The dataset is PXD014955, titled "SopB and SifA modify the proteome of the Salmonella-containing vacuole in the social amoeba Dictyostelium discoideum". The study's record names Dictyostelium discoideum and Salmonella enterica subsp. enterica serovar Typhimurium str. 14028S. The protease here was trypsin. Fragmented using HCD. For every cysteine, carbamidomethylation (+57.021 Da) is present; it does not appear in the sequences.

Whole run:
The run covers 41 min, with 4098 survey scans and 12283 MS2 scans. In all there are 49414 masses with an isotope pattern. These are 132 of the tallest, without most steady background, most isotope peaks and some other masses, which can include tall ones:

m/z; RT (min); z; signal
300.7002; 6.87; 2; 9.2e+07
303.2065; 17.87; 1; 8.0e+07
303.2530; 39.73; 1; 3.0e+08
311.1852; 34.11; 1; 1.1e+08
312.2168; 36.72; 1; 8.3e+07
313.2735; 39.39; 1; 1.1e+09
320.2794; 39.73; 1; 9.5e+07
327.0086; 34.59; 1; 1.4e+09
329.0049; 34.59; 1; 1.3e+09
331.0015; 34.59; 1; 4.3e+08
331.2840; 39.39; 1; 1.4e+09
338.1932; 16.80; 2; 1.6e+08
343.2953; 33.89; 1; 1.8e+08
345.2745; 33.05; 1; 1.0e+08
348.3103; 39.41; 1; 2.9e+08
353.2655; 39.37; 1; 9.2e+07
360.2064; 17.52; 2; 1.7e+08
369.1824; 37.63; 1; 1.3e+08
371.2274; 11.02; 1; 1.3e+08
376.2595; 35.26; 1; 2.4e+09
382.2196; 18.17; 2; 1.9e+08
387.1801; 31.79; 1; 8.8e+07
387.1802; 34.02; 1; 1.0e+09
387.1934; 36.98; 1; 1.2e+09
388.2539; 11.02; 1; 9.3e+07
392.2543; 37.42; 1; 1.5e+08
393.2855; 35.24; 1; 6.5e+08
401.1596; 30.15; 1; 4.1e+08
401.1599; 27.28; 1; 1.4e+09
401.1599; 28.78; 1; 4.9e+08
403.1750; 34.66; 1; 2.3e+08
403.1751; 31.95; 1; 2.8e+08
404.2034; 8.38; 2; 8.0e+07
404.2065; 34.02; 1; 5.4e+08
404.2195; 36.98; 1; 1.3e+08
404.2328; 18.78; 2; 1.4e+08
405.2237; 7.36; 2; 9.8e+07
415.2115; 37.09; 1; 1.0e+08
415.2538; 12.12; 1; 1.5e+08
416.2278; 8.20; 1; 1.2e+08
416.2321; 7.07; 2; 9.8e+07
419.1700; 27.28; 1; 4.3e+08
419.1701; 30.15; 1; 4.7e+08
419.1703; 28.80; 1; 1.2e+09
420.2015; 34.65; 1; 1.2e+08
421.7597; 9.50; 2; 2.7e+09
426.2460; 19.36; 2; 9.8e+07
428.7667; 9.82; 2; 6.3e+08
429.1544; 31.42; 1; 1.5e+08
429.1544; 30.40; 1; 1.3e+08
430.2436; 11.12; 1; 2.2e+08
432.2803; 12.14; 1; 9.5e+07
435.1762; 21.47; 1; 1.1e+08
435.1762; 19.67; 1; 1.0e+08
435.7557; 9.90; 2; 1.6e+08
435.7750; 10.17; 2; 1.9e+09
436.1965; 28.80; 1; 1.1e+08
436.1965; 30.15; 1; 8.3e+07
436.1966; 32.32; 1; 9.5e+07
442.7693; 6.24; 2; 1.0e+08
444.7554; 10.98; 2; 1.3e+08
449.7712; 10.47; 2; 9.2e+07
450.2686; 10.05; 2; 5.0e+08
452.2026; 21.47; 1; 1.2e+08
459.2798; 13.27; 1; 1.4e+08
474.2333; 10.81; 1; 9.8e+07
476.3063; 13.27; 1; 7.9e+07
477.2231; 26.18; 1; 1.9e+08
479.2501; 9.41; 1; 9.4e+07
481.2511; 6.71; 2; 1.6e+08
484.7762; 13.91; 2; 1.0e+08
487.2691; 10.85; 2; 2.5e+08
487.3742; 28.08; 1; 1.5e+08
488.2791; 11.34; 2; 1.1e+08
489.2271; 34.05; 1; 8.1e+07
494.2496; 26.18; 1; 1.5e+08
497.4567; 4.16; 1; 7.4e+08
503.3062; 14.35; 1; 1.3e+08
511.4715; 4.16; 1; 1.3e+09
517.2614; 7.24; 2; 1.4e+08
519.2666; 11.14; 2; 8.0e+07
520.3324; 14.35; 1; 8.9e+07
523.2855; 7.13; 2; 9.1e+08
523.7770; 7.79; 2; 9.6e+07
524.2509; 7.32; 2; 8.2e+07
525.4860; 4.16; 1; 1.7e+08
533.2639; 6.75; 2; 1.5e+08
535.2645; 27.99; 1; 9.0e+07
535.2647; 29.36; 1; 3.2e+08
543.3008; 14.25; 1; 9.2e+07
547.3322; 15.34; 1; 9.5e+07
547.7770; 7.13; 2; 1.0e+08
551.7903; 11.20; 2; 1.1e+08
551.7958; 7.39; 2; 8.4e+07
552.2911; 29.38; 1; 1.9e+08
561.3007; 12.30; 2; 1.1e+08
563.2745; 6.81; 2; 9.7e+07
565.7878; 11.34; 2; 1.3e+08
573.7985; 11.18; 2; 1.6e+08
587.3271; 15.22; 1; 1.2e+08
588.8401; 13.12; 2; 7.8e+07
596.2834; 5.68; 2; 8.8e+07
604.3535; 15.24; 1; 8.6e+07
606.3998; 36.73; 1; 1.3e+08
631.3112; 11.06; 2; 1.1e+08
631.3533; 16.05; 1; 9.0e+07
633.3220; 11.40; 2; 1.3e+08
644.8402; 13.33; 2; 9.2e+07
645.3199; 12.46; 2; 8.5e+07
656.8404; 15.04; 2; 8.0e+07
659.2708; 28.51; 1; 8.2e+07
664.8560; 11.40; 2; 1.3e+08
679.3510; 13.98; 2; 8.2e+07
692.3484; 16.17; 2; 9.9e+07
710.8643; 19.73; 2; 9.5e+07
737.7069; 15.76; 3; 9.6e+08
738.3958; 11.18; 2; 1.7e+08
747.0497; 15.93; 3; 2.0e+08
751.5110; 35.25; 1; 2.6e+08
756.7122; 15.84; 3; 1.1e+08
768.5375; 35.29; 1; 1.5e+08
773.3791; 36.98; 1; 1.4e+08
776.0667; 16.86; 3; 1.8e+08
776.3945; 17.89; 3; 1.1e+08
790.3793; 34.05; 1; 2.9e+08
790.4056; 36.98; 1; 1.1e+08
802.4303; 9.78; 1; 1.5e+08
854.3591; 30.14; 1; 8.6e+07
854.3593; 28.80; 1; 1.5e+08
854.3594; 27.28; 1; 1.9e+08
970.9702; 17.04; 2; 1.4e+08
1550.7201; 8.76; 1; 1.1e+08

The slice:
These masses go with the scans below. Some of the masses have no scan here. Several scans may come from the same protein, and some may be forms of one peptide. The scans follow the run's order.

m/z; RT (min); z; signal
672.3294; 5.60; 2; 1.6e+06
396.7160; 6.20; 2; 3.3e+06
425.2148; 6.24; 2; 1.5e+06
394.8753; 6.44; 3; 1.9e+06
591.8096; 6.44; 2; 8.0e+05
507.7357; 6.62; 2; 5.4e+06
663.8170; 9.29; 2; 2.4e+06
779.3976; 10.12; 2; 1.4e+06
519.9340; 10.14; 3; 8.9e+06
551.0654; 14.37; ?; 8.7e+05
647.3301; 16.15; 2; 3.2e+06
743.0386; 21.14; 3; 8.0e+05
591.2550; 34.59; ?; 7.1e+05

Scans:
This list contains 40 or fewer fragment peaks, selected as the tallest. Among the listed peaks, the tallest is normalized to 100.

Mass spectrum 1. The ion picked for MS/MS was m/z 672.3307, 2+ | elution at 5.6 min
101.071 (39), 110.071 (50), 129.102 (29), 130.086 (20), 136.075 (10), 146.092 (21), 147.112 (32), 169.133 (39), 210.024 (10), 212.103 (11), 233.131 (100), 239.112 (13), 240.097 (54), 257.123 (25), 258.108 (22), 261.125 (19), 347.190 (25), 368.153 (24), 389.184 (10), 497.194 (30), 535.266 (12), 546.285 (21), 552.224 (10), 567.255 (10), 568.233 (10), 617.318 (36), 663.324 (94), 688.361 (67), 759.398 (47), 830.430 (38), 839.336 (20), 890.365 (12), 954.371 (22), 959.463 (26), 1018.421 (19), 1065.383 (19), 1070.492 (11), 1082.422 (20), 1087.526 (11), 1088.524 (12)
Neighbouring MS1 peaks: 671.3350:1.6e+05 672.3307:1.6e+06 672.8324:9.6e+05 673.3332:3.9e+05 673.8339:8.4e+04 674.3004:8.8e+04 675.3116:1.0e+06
Peak assignments: 147.112 (y_1); 347.190 (y_3); 546.285 (y_5); 617.318 (y_6); 688.361 (y_7); 759.398 (y_8); 830.430 (y_9); 959.463 (y_10); 1087.526 (y_11); 257.123 (b_2); 129.102 (y_1-H2O); 130.086 (y_1-NH3); 1070.492 (y_11-NH3); 535.266 (y_11-H2O^2); 239.112 (b_2-H2O); 240.097 (b_2-NH3); 368.153 (b_3-NH3); 497.194 (b_4-NH3); 567.255 (b_5-H2O); 568.233 (b_5-NH3); 101.071 (a_1); 663.324 (p-H2O^2); 258.108 (internal-QE); 1088.524 (y_11+i)
Shortlist:
* QQQEAAAAAQAEK 0.99

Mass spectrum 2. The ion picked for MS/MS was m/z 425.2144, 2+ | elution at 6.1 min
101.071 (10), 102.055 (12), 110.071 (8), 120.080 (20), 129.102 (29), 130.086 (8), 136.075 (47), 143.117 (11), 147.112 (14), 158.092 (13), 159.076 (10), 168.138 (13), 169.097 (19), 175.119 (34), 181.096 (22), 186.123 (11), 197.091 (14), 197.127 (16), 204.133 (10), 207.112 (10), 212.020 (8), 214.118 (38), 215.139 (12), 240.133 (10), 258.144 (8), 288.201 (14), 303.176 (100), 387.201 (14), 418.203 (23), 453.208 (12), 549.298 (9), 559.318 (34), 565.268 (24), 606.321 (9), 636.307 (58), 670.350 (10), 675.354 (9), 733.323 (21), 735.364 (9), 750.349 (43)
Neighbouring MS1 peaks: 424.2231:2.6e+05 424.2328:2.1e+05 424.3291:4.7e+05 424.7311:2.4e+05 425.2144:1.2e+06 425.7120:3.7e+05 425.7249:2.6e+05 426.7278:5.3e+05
Peak assignments: 175.119 (y_1); 303.176 (y_2); 418.203 (y_3); 565.268 (y_4); 636.307 (y_5); 750.349 (y_6); 214.118 (b_2); 158.092 (y_1-NH3); 733.323 (y_6-NH3); 197.091 (b_2-NH3); 186.123 (a_2); 101.071 (imm Q); 120.080 (imm F)
Shortlist:
* VNAFDQR 0.99

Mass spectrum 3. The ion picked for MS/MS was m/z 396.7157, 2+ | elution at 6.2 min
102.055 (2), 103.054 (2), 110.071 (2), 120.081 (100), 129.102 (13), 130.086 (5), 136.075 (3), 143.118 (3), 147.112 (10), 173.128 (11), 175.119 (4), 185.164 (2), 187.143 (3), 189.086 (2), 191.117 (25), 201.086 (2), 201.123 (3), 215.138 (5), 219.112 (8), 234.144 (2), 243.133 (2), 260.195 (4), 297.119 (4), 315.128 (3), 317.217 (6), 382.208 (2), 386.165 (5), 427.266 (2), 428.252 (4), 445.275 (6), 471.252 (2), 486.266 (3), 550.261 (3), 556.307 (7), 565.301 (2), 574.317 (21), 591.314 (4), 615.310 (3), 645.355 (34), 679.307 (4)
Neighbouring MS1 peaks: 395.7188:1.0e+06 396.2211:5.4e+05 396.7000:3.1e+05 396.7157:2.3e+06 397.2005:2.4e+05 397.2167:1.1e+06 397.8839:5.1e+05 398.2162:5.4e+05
Peak assignments: 147.112 (y_1); 260.195 (y_2); 317.217 (y_3); 445.275 (y_4); 574.317 (y_5); 645.355 (y_6); 219.112 (b_2); 129.102 (y_1-H2O); 130.086 (y_1-NH3); 427.266 (y_4-H2O); 428.252 (y_4-NH3); 556.307 (y_5-H2O); 191.117 (a_2); 201.086 (internal-AE); 297.119 (internal-EQG-H2O); 315.128 (internal-EQG); 386.165 (internal-AEQG); 102.055 (imm E); 120.081 (imm F)
Shortlist:
* FAEQGIK 0.99

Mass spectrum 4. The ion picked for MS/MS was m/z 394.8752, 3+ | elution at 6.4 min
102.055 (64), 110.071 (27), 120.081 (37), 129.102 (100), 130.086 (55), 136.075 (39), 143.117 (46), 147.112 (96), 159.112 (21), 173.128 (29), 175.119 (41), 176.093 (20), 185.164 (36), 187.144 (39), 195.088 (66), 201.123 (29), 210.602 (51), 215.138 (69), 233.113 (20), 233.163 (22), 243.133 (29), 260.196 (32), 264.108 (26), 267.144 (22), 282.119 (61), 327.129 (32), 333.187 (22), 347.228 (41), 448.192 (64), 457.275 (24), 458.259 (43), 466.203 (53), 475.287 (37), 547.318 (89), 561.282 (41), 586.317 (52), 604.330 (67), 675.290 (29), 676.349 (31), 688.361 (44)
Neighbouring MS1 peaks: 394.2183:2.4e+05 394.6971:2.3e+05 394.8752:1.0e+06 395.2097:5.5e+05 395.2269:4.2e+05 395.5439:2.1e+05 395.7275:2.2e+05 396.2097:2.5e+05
Peak assignments: 147.112 (y_1); 260.196 (y_2); 347.228 (y_3); 475.287 (y_4); 604.330 (y_5); 195.088 (b_2); 282.119 (b_3); 466.203 (b_5); 129.102 (y_1-H2O); 130.086 (y_1-NH3); 457.275 (y_4-H2O); 458.259 (y_4-NH3); 586.317 (y_5-H2O); 264.108 (b_3-H2O); 448.192 (b_5-H2O); 561.282 (b_6-H2O); 173.128 (internal-SL-CO); 201.123 (internal-SL); 215.138 (internal-LE-CO); 243.133 (internal-LE); 102.055 (imm E); 110.071 (imm H)
Shortlist:
* GHSPSLEQSLK 0.99

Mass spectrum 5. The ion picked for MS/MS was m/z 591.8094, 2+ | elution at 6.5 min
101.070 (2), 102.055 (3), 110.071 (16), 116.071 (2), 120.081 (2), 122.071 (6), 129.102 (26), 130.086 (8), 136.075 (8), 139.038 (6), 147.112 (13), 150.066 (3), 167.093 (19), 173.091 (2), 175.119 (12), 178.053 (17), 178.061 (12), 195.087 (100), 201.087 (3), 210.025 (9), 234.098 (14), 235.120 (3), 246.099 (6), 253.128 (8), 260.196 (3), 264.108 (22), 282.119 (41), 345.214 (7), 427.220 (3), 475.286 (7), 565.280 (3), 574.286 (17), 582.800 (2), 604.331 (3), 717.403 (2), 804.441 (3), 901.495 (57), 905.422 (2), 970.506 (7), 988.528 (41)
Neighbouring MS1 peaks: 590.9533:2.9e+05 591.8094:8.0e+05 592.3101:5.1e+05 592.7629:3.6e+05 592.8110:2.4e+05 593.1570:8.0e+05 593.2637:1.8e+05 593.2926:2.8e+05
The same neutral mass as scan 4, in a different charge state and at about the same time. Shared peaks include that scan's b_2, b_3, y_1, y_2, y_4 and y_5.
Peak assignments: 147.112 (y_1); 260.196 (y_2); 475.286 (y_4); 604.331 (y_5); 804.441 (y_7); 901.495 (y_8); 988.528 (y_9); 195.087 (b_2); 282.119 (b_3); 129.102 (y_1-H2O); 130.086 (y_1-NH3); 264.108 (b_3-H2O); 167.093 (a_2); 582.800 (p-H2O^2); 427.220 (internal-PSLE); 101.070 (imm Q); 102.055 (imm E); 110.071 (imm H)
Shortlist:
* GHSPSLEQSLK 0.99

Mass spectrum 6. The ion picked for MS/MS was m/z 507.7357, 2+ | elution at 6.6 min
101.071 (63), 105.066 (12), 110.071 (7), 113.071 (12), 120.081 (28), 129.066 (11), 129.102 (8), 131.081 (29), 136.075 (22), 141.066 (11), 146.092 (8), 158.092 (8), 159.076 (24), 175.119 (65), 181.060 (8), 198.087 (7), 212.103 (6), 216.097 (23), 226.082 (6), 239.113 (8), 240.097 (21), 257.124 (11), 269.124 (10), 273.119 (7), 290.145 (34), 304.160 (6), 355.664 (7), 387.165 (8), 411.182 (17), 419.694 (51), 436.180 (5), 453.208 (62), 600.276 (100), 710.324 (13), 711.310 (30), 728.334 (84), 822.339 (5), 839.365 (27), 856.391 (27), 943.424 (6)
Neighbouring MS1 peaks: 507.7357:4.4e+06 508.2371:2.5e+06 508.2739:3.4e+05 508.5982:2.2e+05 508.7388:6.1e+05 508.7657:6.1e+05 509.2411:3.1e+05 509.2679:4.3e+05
Peak assignments: 175.119 (y_1); 290.145 (y_2); 453.208 (y_3); 600.276 (y_4); 728.334 (y_5); 856.391 (y_6); 943.424 (y_7); 159.076 (b_2); 158.092 (y_1-NH3); 273.119 (y_2-NH3); 436.180 (y_3-NH3); 710.324 (y_5-H2O); 711.310 (y_5-NH3); 355.664 (y_5-H2O^2); 839.365 (y_6-NH3); 419.694 (y_6-H2O^2); 141.066 (b_2-H2O); 269.124 (b_3-H2O); 822.339 (b_7-H2O); 131.081 (a_2); 198.087 (internal-SQ-H2O); 216.097 (internal-SQ); 257.124 (internal-QQ); 101.071 (imm Q); 120.081 (imm F); 136.075 (imm Y)
Shortlist:
* ASQQFYDR 0.99

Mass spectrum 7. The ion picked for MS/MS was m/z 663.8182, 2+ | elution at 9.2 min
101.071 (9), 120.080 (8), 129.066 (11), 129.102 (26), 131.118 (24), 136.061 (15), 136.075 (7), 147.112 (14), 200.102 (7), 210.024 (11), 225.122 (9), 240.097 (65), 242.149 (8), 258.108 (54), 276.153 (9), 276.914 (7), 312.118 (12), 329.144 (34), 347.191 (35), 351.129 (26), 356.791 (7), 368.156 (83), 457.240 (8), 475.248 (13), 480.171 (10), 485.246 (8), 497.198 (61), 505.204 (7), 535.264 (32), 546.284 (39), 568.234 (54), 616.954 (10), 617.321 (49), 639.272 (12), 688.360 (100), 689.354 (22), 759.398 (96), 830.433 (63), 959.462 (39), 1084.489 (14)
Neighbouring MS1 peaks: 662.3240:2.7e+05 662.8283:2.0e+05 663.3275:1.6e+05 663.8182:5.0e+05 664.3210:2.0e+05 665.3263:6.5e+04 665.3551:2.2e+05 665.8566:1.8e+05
Against scan 1, this peptide measures about 17.02 Da lighter. Shared peaks include that scan's y_1, y_3, y_5, y_6, y_7, y_8 and y_9. Shifted by that mass: that scan's b_2 to 240.097.
Peak assignments: 147.112 (y_1); 276.153 (y_2); 347.191 (y_3); 475.248 (y_4); 546.284 (y_5); 617.321 (y_6); 688.360 (y_7); 759.398 (y_8); 830.433 (y_9); 240.097 (b_2); 368.156 (b_3); 497.198 (b_4); 568.234 (b_5); 639.272 (b_6); 129.102 (y_1-H2O); 457.240 (y_4-H2O); 535.264 (y_11-H2O^2); 351.129 (b_3-NH3); 480.171 (b_4-NH3); 200.102 (internal-AQ); 258.108 (internal-QE); 329.144 (internal-QEA); 101.071 (imm Q)
Shortlist:
* (-17.03)-QQQEAAAAAQAEK 0.99

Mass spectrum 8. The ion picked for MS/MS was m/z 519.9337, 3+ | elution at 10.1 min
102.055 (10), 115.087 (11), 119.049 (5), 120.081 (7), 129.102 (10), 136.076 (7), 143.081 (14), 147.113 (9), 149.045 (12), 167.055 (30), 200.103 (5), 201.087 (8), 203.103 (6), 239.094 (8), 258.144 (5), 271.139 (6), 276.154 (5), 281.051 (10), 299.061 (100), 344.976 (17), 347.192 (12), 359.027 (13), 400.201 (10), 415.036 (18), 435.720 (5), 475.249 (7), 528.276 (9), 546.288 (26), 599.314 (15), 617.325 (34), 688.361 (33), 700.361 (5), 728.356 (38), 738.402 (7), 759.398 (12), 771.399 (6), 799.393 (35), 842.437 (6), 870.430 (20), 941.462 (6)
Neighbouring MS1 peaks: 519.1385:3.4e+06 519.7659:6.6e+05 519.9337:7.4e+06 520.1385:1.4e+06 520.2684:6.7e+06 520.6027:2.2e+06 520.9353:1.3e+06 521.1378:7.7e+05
Peak assignments: 147.113 (y_1); 276.154 (y_2); 347.192 (y_3); 475.249 (y_4); 546.288 (y_5); 617.325 (y_6); 688.361 (y_7); 759.398 (y_8); 528.276 (b_4); 599.314 (b_5); 728.356 (b_6); 799.393 (b_7); 400.201 (b_7^2); 870.430 (b_8); 435.720 (b_8^2); 941.462 (b_9); 129.102 (y_1-H2O); 258.144 (y_2-H2O); 102.055 (a_1); 700.361 (a_6); 771.399 (a_7); 842.437 (a_8); 115.087 (internal-AA-CO); 143.081 (internal-AA); 200.103 (internal-AQ); 201.087 (internal-EA); 271.139 (internal-AAQ)
Shortlist:
* ERLEAEAAAAAQAEK 0.99

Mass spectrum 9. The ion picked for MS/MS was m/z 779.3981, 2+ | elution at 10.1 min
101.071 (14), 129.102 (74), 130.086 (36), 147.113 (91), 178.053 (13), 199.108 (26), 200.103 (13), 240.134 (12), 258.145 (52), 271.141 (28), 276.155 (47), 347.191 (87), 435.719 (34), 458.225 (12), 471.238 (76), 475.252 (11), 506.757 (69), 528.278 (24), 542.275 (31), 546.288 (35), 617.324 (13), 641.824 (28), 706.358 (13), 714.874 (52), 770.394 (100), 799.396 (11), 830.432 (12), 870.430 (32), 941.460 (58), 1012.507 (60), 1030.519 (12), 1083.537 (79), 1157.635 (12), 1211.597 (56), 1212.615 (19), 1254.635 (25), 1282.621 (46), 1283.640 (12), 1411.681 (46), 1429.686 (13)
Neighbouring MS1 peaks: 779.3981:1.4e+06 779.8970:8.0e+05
The same neutral mass as scan 8, in a different charge state and at about the same time. Recurring here: scan 8's b_8^2, b_9, y_1, y_2, y_3, y_4, y_5 and y_6.
Peak assignments: 147.113 (y_1); 276.155 (y_2); 347.191 (y_3); 475.252 (y_4); 546.288 (y_5); 617.324 (y_6); 830.432 (y_9); 1030.519 (y_11); 714.874 (y_14^2); 528.278 (b_4); 799.396 (b_7); 870.430 (b_8); 435.719 (b_8^2); 941.460 (b_9); 471.238 (b_9^2); 1012.507 (b_10); 506.757 (b_10^2); 1083.537 (b_11); 542.275 (b_11^2); 1211.597 (b_12); 641.824 (b_13^2); 1411.681 (b_14); 129.102 (y_1-H2O); 130.086 (y_1-NH3); 258.145 (y_2-H2O); 458.225 (y_4-NH3); 1254.635 (y_13-H2O); 770.394 (p-H2O^2); 200.103 (internal-AQ); 271.141 (internal-AAQ); 101.071 (imm Q)
Shortlist:
* ERLEAEAAAAAQAEK 0.99

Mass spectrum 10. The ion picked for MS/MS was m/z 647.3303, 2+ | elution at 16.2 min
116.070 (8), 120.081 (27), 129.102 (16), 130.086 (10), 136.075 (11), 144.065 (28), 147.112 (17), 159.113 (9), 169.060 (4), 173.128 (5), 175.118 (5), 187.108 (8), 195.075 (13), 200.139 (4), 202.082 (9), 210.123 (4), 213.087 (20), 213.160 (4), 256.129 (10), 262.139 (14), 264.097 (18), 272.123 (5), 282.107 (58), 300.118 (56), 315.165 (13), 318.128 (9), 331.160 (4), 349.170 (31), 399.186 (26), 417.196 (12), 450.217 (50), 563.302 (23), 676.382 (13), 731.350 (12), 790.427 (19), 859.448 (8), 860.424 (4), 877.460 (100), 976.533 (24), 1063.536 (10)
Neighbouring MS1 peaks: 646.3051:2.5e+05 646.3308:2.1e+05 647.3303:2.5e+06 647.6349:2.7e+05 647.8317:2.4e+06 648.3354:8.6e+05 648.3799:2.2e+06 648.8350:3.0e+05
Peak assignments: 147.112 (y_1); 262.139 (y_2); 349.170 (y_3); 450.217 (y_4); 563.302 (y_5); 676.382 (y_6); 790.427 (y_7); 877.460 (y_8); 976.533 (y_9); 144.065 (b_1); 318.128 (b_3); 417.196 (b_4); 731.350 (b_7); 129.102 (y_1-H2O); 130.086 (y_1-NH3); 331.160 (y_3-H2O); 859.448 (y_8-H2O); 213.087 (b_2-H2O); 300.118 (b_3-H2O); 399.186 (b_4-H2O); 116.070 (a_1); 159.113 (internal-SV-CO); 187.108 (internal-SV); 202.082 (internal-SN); 315.165 (internal-SNL)
Shortlist:
* (+42.01)-TSSVSNLLTSDK 0.99

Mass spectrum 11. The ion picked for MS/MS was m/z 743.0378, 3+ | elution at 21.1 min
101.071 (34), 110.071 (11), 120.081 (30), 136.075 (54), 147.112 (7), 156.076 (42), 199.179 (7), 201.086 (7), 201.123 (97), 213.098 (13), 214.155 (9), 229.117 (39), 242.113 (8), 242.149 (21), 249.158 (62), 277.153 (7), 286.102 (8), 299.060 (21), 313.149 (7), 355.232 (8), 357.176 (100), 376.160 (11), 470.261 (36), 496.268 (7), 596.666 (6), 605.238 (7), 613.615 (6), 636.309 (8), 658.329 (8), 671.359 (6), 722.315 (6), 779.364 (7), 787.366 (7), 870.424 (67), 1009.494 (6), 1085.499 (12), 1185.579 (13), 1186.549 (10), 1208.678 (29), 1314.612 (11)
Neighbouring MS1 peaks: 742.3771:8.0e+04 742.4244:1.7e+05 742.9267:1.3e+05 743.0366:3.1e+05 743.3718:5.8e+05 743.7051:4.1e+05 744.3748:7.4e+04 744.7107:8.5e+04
Peak assignments: 156.076 (y_1); 213.098 (y_2); 376.160 (y_3); 636.309 (y_5); 870.424 (y_7); 1185.579 (y_10); 1314.612 (y_11); 787.366 (y_14^2); 229.117 (b_2); 357.176 (b_3); 470.261 (b_4); 201.123 (a_2); 201.086 (internal-AE); 214.155 (internal-IQ-CO); 242.149 (internal-IQ); 249.158 (internal-IY-CO); 277.153 (internal-IY); 355.232 (internal-IQL); 658.329 (internal-PHFIY); 101.071 (imm Q); 110.071 (imm H); 120.081 (imm F); 136.075 (imm Y)
Shortlist:
* DIQLIASTAETDVPHFIYGH 0.99

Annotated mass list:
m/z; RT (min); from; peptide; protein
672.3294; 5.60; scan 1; QQQEAAAAAQAEK; DDB_G0269086
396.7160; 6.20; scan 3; FAEQGIK; DDB_G0269086
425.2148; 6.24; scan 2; VNAFDQR; DDB_G0269086
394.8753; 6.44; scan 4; GHSPSLEQSLK; DDB_G0269086
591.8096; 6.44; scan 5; GHSPSLEQSLK; DDB_G0269086
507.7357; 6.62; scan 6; ASQQFYDR; DDB_G0269086
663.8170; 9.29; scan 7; (-17.03)-QQQEAAAAAQAEK; DDB_G0269086
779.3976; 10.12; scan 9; ERLEAEAAAAAQAEK; DDB_G0269086
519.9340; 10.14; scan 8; ERLEAEAAAAAQAEK; DDB_G0269086
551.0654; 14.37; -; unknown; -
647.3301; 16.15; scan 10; (+42.01)-TSSVSNLLTSDK; DDB_G0269086
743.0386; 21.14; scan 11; DIQLIASTAETDVPHFIYGH; DDB_G0269086
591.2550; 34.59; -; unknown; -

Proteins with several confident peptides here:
- Scans 1, 2, 3, 4, 5, 6, 7, 8, 9, 10 and 11: 8 peptides of Uncharacterized abhydrolase domain-containing protein DDB_G0269086 (DDB_G0269086, Q55EQ3). These scans cover residues 2-13, 51-64, 74-104, 229-236, 401-413 and 427-441 of its 937 residues.